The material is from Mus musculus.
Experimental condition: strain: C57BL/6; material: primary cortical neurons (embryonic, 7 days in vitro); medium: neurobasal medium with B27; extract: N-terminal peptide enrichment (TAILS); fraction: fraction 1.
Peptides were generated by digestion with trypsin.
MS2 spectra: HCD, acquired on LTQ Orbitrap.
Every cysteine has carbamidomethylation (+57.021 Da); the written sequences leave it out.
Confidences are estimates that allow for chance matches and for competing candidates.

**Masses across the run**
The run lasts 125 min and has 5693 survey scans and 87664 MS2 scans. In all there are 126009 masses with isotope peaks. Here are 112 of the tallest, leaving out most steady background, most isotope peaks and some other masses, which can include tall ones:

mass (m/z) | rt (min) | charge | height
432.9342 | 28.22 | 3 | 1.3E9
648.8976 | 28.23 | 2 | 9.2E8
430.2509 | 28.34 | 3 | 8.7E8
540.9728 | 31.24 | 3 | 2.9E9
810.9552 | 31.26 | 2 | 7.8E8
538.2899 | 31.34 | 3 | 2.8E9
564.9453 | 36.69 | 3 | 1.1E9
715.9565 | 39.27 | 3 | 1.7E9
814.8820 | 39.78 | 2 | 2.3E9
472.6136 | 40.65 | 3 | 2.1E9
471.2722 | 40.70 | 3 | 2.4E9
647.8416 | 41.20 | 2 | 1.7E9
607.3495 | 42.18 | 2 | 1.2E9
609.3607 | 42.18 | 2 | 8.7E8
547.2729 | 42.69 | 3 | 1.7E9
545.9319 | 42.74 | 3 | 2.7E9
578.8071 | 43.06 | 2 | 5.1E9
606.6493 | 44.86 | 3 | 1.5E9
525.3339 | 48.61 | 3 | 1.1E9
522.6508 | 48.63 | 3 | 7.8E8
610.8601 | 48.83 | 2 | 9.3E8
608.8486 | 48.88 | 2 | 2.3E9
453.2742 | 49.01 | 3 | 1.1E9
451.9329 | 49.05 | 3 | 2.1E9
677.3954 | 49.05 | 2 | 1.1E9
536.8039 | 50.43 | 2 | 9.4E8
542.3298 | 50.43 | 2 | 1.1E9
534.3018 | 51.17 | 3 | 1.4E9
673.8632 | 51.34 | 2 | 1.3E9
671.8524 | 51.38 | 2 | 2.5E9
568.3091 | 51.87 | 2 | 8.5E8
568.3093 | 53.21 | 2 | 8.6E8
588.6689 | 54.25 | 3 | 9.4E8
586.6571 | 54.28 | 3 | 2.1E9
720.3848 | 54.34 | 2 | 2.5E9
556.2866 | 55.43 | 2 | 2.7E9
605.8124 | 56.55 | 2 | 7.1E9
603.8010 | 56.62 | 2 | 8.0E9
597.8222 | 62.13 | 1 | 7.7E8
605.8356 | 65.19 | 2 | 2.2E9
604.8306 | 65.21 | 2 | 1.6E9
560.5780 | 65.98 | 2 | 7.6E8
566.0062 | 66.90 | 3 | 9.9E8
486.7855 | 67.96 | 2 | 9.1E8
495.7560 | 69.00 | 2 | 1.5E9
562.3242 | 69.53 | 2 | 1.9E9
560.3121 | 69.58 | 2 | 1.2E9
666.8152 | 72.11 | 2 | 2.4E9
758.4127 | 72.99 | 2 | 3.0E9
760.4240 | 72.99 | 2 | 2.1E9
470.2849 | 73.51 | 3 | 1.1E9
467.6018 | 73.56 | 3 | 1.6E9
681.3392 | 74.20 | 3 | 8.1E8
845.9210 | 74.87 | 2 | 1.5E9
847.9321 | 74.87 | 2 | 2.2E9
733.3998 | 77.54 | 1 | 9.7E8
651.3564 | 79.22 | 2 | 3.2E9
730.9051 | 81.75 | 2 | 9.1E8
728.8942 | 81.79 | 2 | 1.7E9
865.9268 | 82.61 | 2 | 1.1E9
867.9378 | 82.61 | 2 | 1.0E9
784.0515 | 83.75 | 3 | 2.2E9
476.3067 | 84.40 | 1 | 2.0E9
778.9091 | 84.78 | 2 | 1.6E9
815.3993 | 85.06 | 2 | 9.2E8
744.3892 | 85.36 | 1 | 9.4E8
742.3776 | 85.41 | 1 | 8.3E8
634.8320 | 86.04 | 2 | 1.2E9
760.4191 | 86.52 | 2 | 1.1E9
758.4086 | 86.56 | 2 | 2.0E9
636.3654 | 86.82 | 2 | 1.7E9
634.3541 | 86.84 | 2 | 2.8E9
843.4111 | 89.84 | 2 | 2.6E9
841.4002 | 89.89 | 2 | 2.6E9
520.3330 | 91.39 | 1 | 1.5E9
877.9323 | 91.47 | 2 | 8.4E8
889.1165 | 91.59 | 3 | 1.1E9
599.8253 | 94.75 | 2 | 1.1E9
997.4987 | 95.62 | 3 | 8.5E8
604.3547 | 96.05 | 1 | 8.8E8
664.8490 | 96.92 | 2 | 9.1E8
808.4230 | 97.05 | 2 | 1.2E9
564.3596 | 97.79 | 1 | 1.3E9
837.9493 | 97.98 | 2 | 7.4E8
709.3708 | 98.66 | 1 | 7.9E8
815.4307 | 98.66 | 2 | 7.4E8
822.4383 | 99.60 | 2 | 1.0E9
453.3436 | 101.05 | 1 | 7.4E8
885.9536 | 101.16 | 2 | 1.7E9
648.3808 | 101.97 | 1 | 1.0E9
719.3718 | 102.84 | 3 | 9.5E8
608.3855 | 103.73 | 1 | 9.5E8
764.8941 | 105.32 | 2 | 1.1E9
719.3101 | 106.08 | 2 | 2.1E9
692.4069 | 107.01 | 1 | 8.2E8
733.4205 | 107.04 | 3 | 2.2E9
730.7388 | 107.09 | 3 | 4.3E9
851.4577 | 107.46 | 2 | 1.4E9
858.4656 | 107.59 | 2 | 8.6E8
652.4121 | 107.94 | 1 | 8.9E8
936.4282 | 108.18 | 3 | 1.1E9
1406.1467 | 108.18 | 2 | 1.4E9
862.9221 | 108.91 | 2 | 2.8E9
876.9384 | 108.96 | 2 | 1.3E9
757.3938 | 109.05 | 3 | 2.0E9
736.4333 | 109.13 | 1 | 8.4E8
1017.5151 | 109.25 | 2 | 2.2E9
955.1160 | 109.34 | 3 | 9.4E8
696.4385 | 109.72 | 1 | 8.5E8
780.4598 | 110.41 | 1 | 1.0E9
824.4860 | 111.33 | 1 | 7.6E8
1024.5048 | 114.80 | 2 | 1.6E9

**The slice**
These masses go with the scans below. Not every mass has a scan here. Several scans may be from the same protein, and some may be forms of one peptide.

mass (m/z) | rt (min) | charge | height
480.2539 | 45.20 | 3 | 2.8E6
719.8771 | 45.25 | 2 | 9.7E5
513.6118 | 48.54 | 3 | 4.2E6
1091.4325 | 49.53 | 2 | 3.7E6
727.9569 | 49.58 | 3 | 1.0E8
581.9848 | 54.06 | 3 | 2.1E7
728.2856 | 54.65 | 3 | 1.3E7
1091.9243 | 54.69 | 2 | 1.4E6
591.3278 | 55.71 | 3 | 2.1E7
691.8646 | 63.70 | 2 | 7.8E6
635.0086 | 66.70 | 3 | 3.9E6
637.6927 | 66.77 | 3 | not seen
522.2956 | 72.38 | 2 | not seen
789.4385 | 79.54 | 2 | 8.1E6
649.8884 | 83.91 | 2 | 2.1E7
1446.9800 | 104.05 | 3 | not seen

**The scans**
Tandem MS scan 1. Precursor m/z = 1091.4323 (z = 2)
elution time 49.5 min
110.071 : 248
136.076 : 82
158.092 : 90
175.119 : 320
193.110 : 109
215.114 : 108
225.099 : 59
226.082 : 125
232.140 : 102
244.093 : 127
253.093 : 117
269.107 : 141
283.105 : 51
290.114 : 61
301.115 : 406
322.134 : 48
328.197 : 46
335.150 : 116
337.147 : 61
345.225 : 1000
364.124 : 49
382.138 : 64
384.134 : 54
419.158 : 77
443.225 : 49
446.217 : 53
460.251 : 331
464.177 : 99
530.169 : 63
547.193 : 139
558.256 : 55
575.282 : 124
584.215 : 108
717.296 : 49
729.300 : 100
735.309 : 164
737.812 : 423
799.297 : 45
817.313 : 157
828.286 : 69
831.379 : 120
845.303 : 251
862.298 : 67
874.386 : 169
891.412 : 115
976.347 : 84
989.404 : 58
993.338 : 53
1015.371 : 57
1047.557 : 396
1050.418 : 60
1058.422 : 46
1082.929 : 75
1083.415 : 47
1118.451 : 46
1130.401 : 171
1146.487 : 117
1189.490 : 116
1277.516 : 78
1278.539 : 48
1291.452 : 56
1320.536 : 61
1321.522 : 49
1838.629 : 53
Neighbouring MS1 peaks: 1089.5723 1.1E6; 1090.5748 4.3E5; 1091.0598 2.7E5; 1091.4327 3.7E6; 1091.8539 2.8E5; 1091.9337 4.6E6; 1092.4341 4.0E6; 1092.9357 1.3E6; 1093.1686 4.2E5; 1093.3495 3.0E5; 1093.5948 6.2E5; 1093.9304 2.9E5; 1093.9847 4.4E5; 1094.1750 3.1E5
Top candidate: (+42.01)-SNGYEDHMAEDCRDDIGR
Probability correct: 98%
Source protein: ELAV-like protein 1 (Elavl1, P70372)
Ions assigned: 110.071 [imm H], 136.076 [imm Y], 158.092 [y1-NH3], 175.119 [y1], 215.114 [y2-NH3], 225.099 [DH-CO internal], 226.082 [b2-H2O], 232.140 [y2], 244.093 [b2], 253.093 [DH internal], 269.107 [HM internal], 283.105 [b3-H2O], 301.115 [b3], 328.197 [y3-NH3], 345.225 [y3], 364.124 [EDH-H2O internal], 382.138 [EDH internal], 384.134 [DHM internal], 443.225 [y4-NH3], 460.251 [y4], 464.177 [b4], 547.193 [DCRD internal], 558.256 [y5-NH3], 575.282 [y5], 729.300 [y12-NH3²⁺], 737.812 [y12²⁺], 817.313 [a7], 828.286 [b7-NH3], 845.303 [b7], 874.386 [y7-NH3], 891.412 [y7], 976.347 [b8], 989.404 [y8-NH3], 1118.451 [y9-NH3], 1189.490 [y10-NH3], 1291.452 [b11], 1320.536 [y11-NH3]

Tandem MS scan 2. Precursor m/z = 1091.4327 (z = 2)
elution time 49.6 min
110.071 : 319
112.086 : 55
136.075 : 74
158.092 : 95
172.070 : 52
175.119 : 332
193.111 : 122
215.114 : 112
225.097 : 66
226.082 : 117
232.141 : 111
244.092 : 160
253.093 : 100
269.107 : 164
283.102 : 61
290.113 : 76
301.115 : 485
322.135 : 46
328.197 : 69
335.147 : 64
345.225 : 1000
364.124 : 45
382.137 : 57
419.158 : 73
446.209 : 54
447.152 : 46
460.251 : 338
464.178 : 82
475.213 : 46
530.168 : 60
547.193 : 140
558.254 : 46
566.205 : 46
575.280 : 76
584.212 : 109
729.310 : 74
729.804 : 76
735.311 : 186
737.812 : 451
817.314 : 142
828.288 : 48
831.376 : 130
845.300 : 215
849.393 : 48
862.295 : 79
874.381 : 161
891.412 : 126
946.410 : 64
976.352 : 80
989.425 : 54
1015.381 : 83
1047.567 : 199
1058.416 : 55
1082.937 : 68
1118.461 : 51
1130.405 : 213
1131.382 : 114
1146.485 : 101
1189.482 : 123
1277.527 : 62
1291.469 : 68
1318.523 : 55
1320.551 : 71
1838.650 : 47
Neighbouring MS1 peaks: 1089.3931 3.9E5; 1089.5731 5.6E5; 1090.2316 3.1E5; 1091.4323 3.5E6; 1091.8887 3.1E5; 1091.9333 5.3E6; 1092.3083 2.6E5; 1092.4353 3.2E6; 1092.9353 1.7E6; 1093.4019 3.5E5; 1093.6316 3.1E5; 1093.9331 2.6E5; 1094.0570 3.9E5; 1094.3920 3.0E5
The same precursor as scan 1 and at about the same time. Recurring here: that scan's b8, y1, y2, y3, y4, y5, y7 and y12²⁺.
Top candidate: (+42.01)-SNGYEDHMAEDCRDDIGR
Probability correct: 99%
Source protein: ELAV-like protein 1 (Elavl1, P70372)
Ions assigned: 110.071 [imm H], 112.086 [imm R-NH3], 136.075 [imm Y], 158.092 [y1-NH3], 172.070 [NG internal], 175.119 [y1], 215.114 [y2-NH3], 225.097 [DH-CO internal], 226.082 [b2-H2O], 232.141 [y2], 244.092 [b2], 253.093 [DH internal], 269.107 [HM internal], 283.102 [b3-H2O], 301.115 [b3], 328.197 [y3-NH3], 345.225 [y3], 364.124 [EDH-H2O internal], 382.137 [EDH internal], 447.152 [b4-NH3], 460.251 [y4], 464.178 [b4], 547.193 [DCRD internal], 558.254 [y5-NH3], 575.280 [y5], 737.812 [y12²⁺], 817.314 [a7], 828.288 [b7-NH3], 845.300 [b7], 874.381 [y7-NH3], 891.412 [y7], 976.352 [b8], 1118.461 [y9-NH3], 1189.482 [y10-NH3]

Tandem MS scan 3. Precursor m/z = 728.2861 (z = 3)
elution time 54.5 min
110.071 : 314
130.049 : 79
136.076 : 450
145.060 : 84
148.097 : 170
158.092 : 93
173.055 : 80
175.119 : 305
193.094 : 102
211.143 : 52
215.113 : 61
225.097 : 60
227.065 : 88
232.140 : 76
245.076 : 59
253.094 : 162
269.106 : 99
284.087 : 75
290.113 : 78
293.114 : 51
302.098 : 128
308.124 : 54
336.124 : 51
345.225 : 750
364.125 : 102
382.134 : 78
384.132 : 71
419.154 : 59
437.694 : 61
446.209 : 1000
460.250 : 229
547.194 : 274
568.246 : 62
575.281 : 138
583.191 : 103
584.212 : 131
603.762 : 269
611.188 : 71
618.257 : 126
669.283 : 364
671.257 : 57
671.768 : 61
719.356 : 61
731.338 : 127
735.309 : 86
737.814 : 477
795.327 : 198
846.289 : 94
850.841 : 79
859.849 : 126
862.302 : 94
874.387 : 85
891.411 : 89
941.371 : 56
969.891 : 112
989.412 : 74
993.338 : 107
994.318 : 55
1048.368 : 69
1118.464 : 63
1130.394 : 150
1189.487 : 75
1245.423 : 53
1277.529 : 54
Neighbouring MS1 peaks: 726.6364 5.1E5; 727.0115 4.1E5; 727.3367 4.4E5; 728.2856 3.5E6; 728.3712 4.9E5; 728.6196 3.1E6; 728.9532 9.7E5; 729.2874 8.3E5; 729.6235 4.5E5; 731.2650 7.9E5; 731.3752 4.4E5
Compared with scan 2, this peptide measures about 0.99 Da heavier. Shared peaks include that scan's y1, y2, y3, y4, y5, y7 and y12²⁺.
Top candidate: (+43.01)-SNGYEDHMAEDCRDDIGR
Probability correct: 90%
Source protein: ELAV-like protein 1 (Elavl1, P70372)
Ions assigned: 110.071 [imm H], 136.076 [imm Y], 158.092 [y1-NH3], 175.119 [y1], 215.113 [y2-NH3], 225.097 [DH-CO internal], 227.065 [ED-H2O internal], 232.140 [y2], 245.076 [ED internal], 253.094 [DH internal], 269.106 [HM internal], 293.114 [YE internal], 345.225 [y3], 364.125 [EDH-H2O internal], 382.134 [EDH internal], 384.132 [DHM internal], 437.694 [y7-NH3²⁺], 446.209 [y7²⁺], 460.250 [y4], 547.194 [DCRD internal], 568.246 [y9²⁺], 575.281 [y5], 603.762 [y10²⁺], 669.283 [y11²⁺], 737.814 [y12²⁺], 795.327 [y13²⁺], 850.841 [y14-H2O²⁺], 859.849 [y14²⁺], 862.302 [b14²⁺], 874.387 [y7-NH3], 891.411 [y7], 941.371 [y15²⁺], 969.891 [y16²⁺], 989.412 [y8-NH3], 1118.464 [y9-NH3], 1189.487 [y10-NH3]

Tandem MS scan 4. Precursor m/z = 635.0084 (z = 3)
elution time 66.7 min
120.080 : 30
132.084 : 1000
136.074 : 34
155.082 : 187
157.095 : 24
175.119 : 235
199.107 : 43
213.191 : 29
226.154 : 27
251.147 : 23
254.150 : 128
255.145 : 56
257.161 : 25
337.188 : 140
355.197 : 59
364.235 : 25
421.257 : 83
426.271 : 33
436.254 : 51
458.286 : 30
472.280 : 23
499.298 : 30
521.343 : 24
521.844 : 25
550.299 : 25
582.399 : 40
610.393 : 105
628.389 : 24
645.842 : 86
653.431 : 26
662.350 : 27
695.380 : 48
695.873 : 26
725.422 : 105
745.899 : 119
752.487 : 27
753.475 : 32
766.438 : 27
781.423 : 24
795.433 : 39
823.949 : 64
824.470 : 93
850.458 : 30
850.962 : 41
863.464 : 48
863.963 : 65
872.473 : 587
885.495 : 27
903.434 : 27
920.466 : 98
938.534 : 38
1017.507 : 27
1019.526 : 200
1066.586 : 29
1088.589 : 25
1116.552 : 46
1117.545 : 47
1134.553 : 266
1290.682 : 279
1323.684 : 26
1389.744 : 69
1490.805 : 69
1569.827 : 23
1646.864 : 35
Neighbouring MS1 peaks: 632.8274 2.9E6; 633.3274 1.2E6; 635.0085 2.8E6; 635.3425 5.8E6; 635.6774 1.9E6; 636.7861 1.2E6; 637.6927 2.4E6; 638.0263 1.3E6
Top candidate: (+28.03)-MPGVTVK(+28.03)DVNQQEFVR
Probability correct: 90%
Source protein: Small ribosomal subunit protein eS19 (Rps19, Q9CZX8)
Ions assigned: 120.080 [imm F], 132.084 [a1], 155.082 [PG internal], 175.119 [y1], 254.150 [PGV internal], 257.161 [y2-NH3], 355.197 [PGVT internal], 421.257 [y3], 472.280 [TVK(+28.03)D internal], 550.299 [y4], 610.393 [PGVTVK(+28.03) internal], 645.842 [y10²⁺], 695.380 [y11²⁺], 745.899 [y12²⁺], 795.433 [y13²⁺], 823.949 [y14²⁺], 863.464 [y15-H2O²⁺], 863.963 [y15-NH3²⁺], 872.473 [y15²⁺], 903.434 [y7-NH3], 920.466 [y7], 1019.526 [y8], 1116.552 [y9-H2O], 1117.545 [y9-NH3], 1134.553 [y9], 1290.682 [y10], 1389.744 [y11], 1490.805 [y12], 1646.864 [y14]

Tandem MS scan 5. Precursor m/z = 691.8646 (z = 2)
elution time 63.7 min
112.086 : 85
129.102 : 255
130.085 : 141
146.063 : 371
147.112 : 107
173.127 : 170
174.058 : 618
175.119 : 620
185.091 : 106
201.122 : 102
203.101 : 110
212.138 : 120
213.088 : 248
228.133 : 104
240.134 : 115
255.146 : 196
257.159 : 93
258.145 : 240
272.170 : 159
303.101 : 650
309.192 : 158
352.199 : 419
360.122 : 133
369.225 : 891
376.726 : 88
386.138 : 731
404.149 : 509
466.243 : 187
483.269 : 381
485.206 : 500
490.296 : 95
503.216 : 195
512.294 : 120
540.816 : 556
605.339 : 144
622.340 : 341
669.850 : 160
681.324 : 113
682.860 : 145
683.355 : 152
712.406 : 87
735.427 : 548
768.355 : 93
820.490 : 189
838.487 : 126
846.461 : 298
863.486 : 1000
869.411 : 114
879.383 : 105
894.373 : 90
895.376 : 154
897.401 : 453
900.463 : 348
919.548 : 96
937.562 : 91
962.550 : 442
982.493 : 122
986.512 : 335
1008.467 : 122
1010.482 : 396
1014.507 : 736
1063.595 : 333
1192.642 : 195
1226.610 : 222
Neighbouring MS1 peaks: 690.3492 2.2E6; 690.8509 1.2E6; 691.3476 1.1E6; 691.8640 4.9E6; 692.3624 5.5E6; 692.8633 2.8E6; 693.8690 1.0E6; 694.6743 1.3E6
Top candidate: (+42.01)-METVQLRNPPR
Probability correct: 99%
Source protein: Serine/threonine-protein kinase 4 (Stk4, Q9JI11)
Ions assigned: 112.086 [imm R-NH3], 146.063 [a1], 173.127 [TV-CO internal], 174.058 [b1], 175.119 [y1], 201.122 [TV internal], 228.133 [VQ internal], 255.146 [y2-NH3], 272.170 [y2], 303.101 [b2], 352.199 [y3-NH3], 369.225 [y3], 376.726 [y6²⁺], 386.138 [b3-H2O], 404.149 [b3], 466.243 [y4-NH3], 483.269 [y4], 485.206 [b4-H2O], 490.296 [y8²⁺], 503.216 [b4], 512.294 [QLRN internal], 540.816 [y9²⁺], 605.339 [y10²⁺], 622.340 [y5-NH3], 682.860 [prec-H2O²⁺], 683.355 [prec-NH3²⁺], 735.427 [y6-NH3], 863.486 [y7-NH3], 900.463 [b7], 962.550 [y8-NH3], 986.512 [a8], 1014.507 [b8], 1063.595 [y9-NH3], 1192.642 [y10-NH3]

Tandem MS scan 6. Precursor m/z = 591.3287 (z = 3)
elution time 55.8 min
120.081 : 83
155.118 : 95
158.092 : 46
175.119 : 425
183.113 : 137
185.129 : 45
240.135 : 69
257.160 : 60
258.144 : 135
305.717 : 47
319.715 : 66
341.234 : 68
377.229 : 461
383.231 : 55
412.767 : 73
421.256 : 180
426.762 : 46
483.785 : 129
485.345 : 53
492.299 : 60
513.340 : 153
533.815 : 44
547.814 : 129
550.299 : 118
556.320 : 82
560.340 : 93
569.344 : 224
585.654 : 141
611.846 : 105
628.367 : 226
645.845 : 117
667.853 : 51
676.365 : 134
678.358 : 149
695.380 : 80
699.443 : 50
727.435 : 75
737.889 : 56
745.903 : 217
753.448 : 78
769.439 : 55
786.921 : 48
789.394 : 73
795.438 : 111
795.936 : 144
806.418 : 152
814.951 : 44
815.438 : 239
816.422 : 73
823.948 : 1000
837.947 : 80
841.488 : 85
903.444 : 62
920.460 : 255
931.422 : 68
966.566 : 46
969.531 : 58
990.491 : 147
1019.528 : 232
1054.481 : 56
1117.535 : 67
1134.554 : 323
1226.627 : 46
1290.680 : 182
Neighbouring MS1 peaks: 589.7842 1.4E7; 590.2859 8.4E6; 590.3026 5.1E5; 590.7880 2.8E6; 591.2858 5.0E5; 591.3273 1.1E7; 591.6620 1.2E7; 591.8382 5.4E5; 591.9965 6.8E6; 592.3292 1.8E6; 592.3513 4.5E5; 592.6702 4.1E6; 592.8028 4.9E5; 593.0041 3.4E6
Relative to scan 4, the neutral mass is about 131.04 Da lighter. Recurring here: scan 4's y8, y9, y10, y10²⁺, y11²⁺, y12²⁺, y13²⁺ and y14²⁺.
Top candidate: (+28.03)-PGVTVK(+28.03)DVNQQEFVR
Probability correct: 90%
Source protein: Small ribosomal subunit protein eS19 (Rps19, Q9CZX8)
Ions assigned: 120.081 [imm F], 155.118 [a2], 158.092 [y1-NH3], 175.119 [y1], 183.113 [b2], 240.135 [GVT-H2O internal], 257.160 [y2-NH3], 258.144 [GVT internal], 319.715 [b6²⁺], 377.229 [b7²⁺], 383.231 [b4], 421.256 [y3], 426.762 [b8²⁺], 483.785 [b9²⁺], 547.814 [b10²⁺], 550.299 [y4], 585.654 [prec-NH3³⁺], 611.846 [b11²⁺], 645.845 [y10²⁺], 667.853 [b12-NH3²⁺], 676.365 [b12²⁺], 678.358 [y5], 695.380 [y11²⁺], 745.903 [y12²⁺], 753.448 [b7], 786.921 [y13-NH3²⁺], 789.394 [y6-NH3], 795.438 [y13²⁺], 795.936 [y13²⁺ M+1], 806.418 [y6], 815.438 [y14-NH3²⁺], 823.948 [y14²⁺], 920.460 [y7], 966.566 [b9], 1019.528 [y8], 1117.535 [y9-NH3], 1134.554 [y9], 1290.680 [y10]

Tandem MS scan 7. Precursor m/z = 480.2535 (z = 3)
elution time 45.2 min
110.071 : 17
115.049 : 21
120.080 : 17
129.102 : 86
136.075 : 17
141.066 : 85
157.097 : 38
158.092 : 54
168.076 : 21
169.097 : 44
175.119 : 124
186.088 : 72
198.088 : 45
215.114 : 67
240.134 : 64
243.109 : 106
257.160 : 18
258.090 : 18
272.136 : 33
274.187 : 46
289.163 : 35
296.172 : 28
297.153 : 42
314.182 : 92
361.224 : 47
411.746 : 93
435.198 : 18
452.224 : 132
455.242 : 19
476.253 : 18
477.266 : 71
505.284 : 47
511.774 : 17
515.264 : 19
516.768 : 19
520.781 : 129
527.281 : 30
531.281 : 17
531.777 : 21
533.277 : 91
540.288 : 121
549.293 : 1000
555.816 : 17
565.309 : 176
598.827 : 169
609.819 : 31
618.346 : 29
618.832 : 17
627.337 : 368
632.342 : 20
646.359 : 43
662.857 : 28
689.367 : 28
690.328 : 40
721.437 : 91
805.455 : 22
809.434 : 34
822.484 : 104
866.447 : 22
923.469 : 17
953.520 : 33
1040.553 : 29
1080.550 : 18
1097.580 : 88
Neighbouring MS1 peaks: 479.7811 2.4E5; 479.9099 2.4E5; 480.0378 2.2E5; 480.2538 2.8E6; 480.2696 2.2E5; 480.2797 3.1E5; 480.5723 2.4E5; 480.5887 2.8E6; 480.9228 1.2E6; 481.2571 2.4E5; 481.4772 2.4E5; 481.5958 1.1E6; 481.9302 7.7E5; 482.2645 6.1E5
Top candidate: GGAGVGSMTK(+28.03)IYGGR
Probability correct: 90%
Source protein: Small ribosomal subunit protein eS19 (Rps19, Q9CZX8)
Ions assigned: 115.049 [b2], 129.102 [GV-CO internal], 136.075 [imm Y], 157.097 [GV internal], 158.092 [a3], 168.076 [b3-H2O], 175.119 [y1], 186.088 [b3], 215.114 [y2-NH3], 243.109 [b4], 272.136 [y3-NH3], 289.163 [y3], 361.224 [y6²⁺], 411.746 [y7²⁺], 435.198 [y4-NH3], 452.224 [y4], 476.253 [SMTK(+28.03) internal], 477.266 [y8²⁺], 511.774 [y9-H2O²⁺], 520.781 [y9²⁺], 540.288 [y10-H2O²⁺], 549.293 [y10²⁺], 565.309 [y5], 598.827 [y11²⁺], 627.337 [y12²⁺], 662.857 [y13²⁺], 721.437 [y6], 805.455 [y7-NH3], 822.484 [y7], 953.520 [y8], 1040.553 [y9], 1080.550 [y10-NH3], 1097.580 [y10]

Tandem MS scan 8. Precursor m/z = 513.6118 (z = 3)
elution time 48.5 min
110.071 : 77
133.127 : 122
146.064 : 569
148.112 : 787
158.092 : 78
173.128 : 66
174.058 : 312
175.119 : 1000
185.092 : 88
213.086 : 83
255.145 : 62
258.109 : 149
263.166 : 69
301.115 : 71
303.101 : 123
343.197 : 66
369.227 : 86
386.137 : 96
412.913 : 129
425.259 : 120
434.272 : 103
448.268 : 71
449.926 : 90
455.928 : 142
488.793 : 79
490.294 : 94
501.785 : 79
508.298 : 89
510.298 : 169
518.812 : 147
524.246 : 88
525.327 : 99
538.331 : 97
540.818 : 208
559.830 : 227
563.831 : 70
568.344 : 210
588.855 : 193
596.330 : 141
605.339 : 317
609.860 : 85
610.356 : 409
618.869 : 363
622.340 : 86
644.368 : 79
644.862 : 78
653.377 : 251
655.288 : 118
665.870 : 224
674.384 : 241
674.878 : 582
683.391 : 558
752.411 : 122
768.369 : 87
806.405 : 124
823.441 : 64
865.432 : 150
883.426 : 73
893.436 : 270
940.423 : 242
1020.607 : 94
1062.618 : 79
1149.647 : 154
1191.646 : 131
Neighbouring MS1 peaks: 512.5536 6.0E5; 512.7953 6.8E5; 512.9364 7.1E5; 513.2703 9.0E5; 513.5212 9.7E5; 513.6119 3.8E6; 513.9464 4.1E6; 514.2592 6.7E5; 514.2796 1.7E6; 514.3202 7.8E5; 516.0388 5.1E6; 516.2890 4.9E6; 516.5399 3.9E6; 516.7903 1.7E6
Relative to scan 5, this peptide measures about 156.10 Da heavier. The peaks in common include that scan's b1, b2 and y1. Shifted by that mass, divided by the ion's charge: scan 5's y3 to 525.327 (y4 here), y8²⁺ to 568.344 (y9²⁺ here), y9²⁺ to 618.869 (y10²⁺ here), y10²⁺ to 683.391 (y11²⁺ here).
Top candidate: (+42.01)-METVQLRNPPRR
Probability correct: 99%
Source protein: Serine/threonine-protein kinase 4 (Stk4, Q9JI11)
Ions assigned: 146.064 [a1], 158.092 [y1-NH3], 174.058 [b1], 175.119 [y1], 263.166 [y4²⁺], 303.101 [b2], 386.137 [b3-H2O], 412.913 [y10³⁺], 455.928 [y11³⁺], 508.298 [y4-NH3], 510.298 [y8-NH3²⁺], 518.812 [y8²⁺], 525.327 [y4], 559.830 [y9-NH3²⁺], 568.344 [y9²⁺], 609.860 [y10-H2O²⁺], 610.356 [y10-NH3²⁺], 618.869 [y10²⁺], 622.340 [y5-NH3], 674.384 [y11-H2O²⁺], 674.878 [y11-NH3²⁺], 683.391 [y11²⁺]

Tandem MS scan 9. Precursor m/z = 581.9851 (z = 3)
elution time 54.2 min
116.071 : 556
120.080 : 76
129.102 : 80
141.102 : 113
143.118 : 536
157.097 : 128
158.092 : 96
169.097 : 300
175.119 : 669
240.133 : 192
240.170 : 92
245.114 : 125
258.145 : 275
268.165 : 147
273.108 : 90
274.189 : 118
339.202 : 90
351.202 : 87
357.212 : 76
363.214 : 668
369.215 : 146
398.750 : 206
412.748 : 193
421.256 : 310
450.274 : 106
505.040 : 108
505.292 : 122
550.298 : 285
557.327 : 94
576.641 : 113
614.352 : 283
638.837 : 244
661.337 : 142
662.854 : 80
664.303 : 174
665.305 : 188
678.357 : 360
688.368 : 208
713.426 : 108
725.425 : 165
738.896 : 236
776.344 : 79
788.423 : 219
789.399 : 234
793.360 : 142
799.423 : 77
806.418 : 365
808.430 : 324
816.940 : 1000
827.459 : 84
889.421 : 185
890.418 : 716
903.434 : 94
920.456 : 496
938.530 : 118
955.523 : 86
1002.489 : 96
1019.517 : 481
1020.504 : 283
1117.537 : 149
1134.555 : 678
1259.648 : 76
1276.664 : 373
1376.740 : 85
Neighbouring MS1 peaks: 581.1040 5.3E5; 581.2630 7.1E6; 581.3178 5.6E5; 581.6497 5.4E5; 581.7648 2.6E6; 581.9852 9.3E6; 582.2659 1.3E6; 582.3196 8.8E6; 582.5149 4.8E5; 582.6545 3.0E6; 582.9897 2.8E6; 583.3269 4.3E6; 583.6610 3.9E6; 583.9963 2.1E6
Compared with scan 6, this peptide measures about 28.03 Da lighter. The peaks in common include scan 6's y1, y3, y4, y5, y6, y7 and y9. Shifted by that mass, divided by the ion's charge: scan 6's b7 to 725.425, b7²⁺ to 363.214, b8²⁺ to 412.748, b9 to 938.530.
Top candidate: PGVTVK(+28.03)DVNQQEFVR
Probability correct: 80%
Alternatives: anything else [20%]
Source protein: Small ribosomal subunit protein eS19 (Rps19, Q9CZX8), if the peptide is right
Ions assigned: 120.080 [imm F], 158.092 [y1-NH3], 175.119 [y1], 240.133 [GVT-H2O internal], 258.145 [GVT internal], 274.189 [y2], 357.212 [GVTV internal], 363.214 [b7²⁺], 412.748 [b8²⁺], 421.256 [y3], 550.298 [y4], 661.337 [y5-NH3], 678.357 [y5], 725.425 [b7], 806.418 [y6], 903.434 [y7-NH3], 920.456 [y7], 938.530 [b9], 1117.537 [y9-NH3], 1134.555 [y9]

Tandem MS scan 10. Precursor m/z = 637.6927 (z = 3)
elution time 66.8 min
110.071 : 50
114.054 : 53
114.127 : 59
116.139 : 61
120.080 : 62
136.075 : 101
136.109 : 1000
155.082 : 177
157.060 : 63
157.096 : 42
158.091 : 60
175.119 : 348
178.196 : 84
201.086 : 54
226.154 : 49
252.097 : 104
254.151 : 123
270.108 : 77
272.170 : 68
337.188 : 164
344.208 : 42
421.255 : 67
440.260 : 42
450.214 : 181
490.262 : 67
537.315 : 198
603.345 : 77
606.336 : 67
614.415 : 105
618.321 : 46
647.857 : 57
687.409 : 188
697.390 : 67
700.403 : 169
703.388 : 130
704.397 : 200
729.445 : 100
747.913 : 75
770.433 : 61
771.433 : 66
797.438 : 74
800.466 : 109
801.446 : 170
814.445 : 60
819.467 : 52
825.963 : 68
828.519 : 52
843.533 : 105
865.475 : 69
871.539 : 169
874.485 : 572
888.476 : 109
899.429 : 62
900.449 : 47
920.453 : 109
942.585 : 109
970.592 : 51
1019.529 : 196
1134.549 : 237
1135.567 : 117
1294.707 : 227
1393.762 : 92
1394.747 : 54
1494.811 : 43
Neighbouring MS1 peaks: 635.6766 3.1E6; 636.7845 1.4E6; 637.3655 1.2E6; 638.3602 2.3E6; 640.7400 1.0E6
Relative to scan 4, the neutral mass is about 8.05 Da heavier. Shared peaks include scan 4's y1, y3, y7, y8 and y9.
Top candidate: (+32.06)-MPGVTVK(+32.06)DVNQQEFVR
Probability correct: 90%
Source protein: Small ribosomal subunit protein eS19 (Rps19, Q9CZX8)
Ions assigned: 120.080 [imm F], 136.109 [a1], 155.082 [PG internal], 157.096 [GV internal], 158.091 [y1-NH3], 175.119 [y1], 254.151 [PGV internal], 421.255 [y3], 614.415 [PGVTVK(+32.06) internal], 647.857 [y10²⁺], 697.390 [y11²⁺], 747.913 [y12²⁺], 797.438 [y13²⁺], 825.963 [y14²⁺], 865.475 [y15-H2O²⁺], 874.485 [y15²⁺], 920.453 [y7], 1019.529 [y8], 1134.549 [y9], 1294.707 [y10], 1393.762 [y11], 1494.811 [y12]

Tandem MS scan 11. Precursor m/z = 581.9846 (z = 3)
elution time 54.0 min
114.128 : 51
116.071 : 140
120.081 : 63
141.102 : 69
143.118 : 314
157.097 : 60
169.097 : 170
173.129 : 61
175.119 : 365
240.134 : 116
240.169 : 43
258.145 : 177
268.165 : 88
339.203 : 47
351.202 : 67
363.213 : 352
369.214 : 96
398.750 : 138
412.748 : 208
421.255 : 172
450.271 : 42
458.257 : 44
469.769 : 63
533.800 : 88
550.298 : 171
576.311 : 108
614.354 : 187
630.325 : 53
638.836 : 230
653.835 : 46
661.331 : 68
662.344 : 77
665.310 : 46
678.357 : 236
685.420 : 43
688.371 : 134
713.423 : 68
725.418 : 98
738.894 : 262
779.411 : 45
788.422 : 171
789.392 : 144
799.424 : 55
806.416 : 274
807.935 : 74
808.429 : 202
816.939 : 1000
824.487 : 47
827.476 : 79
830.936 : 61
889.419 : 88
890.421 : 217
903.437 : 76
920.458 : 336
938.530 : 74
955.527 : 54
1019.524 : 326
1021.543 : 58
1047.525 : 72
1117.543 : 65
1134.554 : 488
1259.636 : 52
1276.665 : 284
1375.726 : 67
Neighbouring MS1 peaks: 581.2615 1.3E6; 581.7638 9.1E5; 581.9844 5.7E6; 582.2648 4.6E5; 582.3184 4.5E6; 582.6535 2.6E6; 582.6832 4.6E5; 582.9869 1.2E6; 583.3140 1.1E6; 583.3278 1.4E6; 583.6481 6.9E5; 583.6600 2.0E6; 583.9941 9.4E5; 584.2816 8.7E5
Relative to scan 6, this peptide measures about 28.03 Da lighter. Recurring here: scan 6's y1, y3, y4, y5, y6, y7, y8 and y9. Shifted by that mass, divided by the ion's charge: that scan's b7 to 725.418, b7²⁺ to 363.213, b8²⁺ to 412.748, b9 to 938.530, b9²⁺ to 469.769.
Top candidate: PGVTVK(+28.03)DVNQQEFVR
Probability correct: 80%
Alternatives: anything else [20%]
Source protein: Small ribosomal subunit protein eS19 (Rps19, Q9CZX8), if the peptide is right
Ions assigned: 120.081 [imm F], 157.097 [GV internal], 175.119 [y1], 240.134 [GVT-H2O internal], 258.145 [GVT internal], 363.213 [b7²⁺], 412.748 [b8²⁺], 421.255 [y3], 469.769 [b9²⁺], 533.800 [b10²⁺], 550.298 [y4], 576.311 [prec-NH3³⁺], 653.835 [b12-NH3²⁺], 661.331 [y5-NH3], 662.344 [b12²⁺], 678.357 [y5], 725.418 [b7], 789.392 [y6-NH3], 806.416 [y6], 824.487 [b8], 903.437 [y7-NH3], 920.458 [y7], 938.530 [b9], 1019.524 [y8], 1134.554 [y9]

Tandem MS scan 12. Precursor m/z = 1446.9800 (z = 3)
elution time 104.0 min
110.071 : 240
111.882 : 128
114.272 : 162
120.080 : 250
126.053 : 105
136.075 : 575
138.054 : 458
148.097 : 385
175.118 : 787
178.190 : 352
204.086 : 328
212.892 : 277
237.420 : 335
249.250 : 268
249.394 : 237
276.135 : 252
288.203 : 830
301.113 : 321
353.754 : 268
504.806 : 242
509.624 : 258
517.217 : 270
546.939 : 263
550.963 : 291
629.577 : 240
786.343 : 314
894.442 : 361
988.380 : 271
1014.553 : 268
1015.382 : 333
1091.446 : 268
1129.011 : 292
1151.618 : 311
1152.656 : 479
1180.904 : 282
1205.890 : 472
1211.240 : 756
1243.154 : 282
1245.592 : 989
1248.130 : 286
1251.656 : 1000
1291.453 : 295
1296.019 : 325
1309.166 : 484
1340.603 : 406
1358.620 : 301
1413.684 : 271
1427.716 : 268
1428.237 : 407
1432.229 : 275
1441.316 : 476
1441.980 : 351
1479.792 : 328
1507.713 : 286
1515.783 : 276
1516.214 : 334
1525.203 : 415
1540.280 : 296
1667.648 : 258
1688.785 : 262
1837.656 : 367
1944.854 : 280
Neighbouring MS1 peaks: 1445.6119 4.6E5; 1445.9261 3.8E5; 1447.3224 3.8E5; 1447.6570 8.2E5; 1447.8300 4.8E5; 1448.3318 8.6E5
Top candidate: (+42.01)-SNGYEDHMAEDCRDDIGRTNLIVNYLPQNMTQEELR
Probability correct: 30%
Alternatives: anything else [70%]
Source protein: ELAV-like protein 1 (Elavl1, P70372), if the peptide is right
Ions assigned: 110.071 [imm H], 136.075 [imm Y], 175.118 [y1], 288.203 [y2], 301.113 [b3], 1243.154 [y21-NH3²⁺], 1245.592 [y10], 1251.656 [y21²⁺], 1291.453 [b11], 1309.166 [y22²⁺], 1441.316 [prec-NH3³⁺], 1516.214 [y25-NH3²⁺], 1837.656 [b15]

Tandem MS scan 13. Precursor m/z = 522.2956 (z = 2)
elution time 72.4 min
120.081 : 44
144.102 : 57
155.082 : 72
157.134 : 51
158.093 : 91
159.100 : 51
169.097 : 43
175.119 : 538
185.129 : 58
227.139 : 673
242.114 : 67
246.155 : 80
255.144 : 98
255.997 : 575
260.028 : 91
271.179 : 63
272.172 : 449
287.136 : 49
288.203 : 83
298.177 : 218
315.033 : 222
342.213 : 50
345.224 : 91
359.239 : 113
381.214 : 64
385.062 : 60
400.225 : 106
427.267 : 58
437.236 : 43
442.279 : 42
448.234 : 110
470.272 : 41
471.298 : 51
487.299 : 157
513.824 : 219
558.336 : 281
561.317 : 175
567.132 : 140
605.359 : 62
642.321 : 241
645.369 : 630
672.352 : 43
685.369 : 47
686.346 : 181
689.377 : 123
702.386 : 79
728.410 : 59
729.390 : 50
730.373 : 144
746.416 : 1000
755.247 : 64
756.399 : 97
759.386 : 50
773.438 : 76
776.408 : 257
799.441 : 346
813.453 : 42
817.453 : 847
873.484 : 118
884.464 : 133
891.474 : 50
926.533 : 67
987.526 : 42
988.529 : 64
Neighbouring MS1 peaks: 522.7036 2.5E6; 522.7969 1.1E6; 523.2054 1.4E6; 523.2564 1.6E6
Top candidate: (+42.01)-AIATSAQLAR
Probability correct: 99%
Source protein: Embryonal Fyn-associated substrate (Efs, Q64355)
Ions assigned: 157.134 [IA-CO internal], 158.093 [y1-NH3], 175.119 [y1], 185.129 [IA internal], 227.139 [b2], 246.155 [y2], 287.136 [SAQ internal], 298.177 [b3], 342.213 [y3-NH3], 359.239 [y3], 381.214 [b4-H2O], 400.225 [y8-H2O²⁺], 470.272 [y4-NH3], 487.299 [y4], 558.336 [y5], 645.369 [y6], 728.410 [y7-H2O], 729.390 [y7-NH3], 746.416 [y7], 799.441 [y8-H2O], 817.453 [y8]

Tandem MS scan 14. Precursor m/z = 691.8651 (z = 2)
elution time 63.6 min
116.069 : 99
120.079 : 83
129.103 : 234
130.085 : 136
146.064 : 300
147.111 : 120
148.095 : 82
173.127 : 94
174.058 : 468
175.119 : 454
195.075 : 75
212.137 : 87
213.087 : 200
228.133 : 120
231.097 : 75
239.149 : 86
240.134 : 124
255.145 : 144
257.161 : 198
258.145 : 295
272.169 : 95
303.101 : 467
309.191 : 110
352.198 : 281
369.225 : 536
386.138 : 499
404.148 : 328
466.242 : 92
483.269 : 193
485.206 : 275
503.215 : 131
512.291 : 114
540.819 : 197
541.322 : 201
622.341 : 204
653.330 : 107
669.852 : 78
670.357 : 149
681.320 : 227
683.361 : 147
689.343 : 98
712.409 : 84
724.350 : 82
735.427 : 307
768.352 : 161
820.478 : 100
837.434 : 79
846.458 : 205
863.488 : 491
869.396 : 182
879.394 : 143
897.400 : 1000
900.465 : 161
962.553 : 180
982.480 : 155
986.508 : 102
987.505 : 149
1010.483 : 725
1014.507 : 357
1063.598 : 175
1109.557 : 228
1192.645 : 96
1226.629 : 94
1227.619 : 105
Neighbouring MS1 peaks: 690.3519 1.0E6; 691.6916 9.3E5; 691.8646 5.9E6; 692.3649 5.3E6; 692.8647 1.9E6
Same precursor as scan 5 and at about the same time. Shared peaks include that scan's b4, b7, b8, y1, y2, y3, y4 and y9²⁺.
Top candidate: (+42.01)-METVQLRNPPR
Probability correct: 99%
Source protein: Serine/threonine-protein kinase 4 (Stk4, Q9JI11)
Ions assigned: 146.064 [a1], 174.058 [b1], 175.119 [y1], 213.087 [ET-H2O internal], 228.133 [VQ internal], 231.097 [ET internal], 255.145 [y2-NH3], 272.169 [y2], 303.101 [b2], 352.198 [y3-NH3], 369.225 [y3], 386.138 [b3-H2O], 404.148 [b3], 466.242 [y4-NH3], 483.269 [y4], 485.206 [b4-H2O], 503.215 [b4], 512.291 [QLRN internal], 540.819 [y9²⁺], 541.322 [y9²⁺ M+1], 622.341 [y5-NH3], 683.361 [prec-NH3²⁺], 735.427 [y6-NH3], 863.488 [y7-NH3], 900.465 [b7], 962.553 [y8-NH3], 986.508 [a8], 1014.507 [b8], 1063.598 [y9-NH3], 1192.645 [y10-NH3]

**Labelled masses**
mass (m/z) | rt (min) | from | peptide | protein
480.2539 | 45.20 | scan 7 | GGAGVGSMTK(+28.03)IYGGR | Rps19
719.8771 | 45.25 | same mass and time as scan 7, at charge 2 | GGAGVGSMTK(+28.03)IYGGR | Rps19
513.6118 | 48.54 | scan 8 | (+42.01)-METVQLRNPPRR | Stk4
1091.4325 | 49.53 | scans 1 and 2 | (+42.01)-SNGYEDHMAEDCRDDIGR | Elavl1
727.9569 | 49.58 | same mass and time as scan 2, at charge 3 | (+42.01)-SNGYEDHMAEDCRDDIGR | Elavl1
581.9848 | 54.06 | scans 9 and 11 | PGVTVK(+28.03)DVNQQEFVR (uncertain) | Rps19, if the peptide is right
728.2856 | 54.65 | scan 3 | (+43.01)-SNGYEDHMAEDCRDDIGR | Elavl1
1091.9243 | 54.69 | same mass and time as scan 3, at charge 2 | (+43.01)-SNGYEDHMAEDCRDDIGR | Elavl1
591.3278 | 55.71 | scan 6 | (+28.03)-PGVTVK(+28.03)DVNQQEFVR | Rps19
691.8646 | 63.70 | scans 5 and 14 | (+42.01)-METVQLRNPPR | Stk4
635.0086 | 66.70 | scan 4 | (+28.03)-MPGVTVK(+28.03)DVNQQEFVR | Rps19
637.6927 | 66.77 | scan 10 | (+32.06)-MPGVTVK(+32.06)DVNQQEFVR | Rps19
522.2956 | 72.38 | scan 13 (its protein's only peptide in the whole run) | (+42.01)-AIATSAQLAR | Efs (rests on one peptide)
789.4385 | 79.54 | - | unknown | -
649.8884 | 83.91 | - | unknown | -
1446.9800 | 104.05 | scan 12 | (+42.01)-SNGYEDHMAEDCRDDIGRTNLIVNYLPQNMTQEELR (only a guess) | Elavl1, if the peptide is right

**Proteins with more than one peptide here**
- Scans 4, 6, 7 and 10: 3 peptides of Small ribosomal subunit protein eS19 (Rps19, Q9CZX8). These scans cover residues 1-16 and 68-82 of its 145 residues. Scans 9 and 11 may belong here too.
- Scans 5, 8 and 14: 2 peptides of Serine/threonine-protein kinase 4 (Stk4, Q9JI11). These scans cover residues 1-12 of its 487 residues.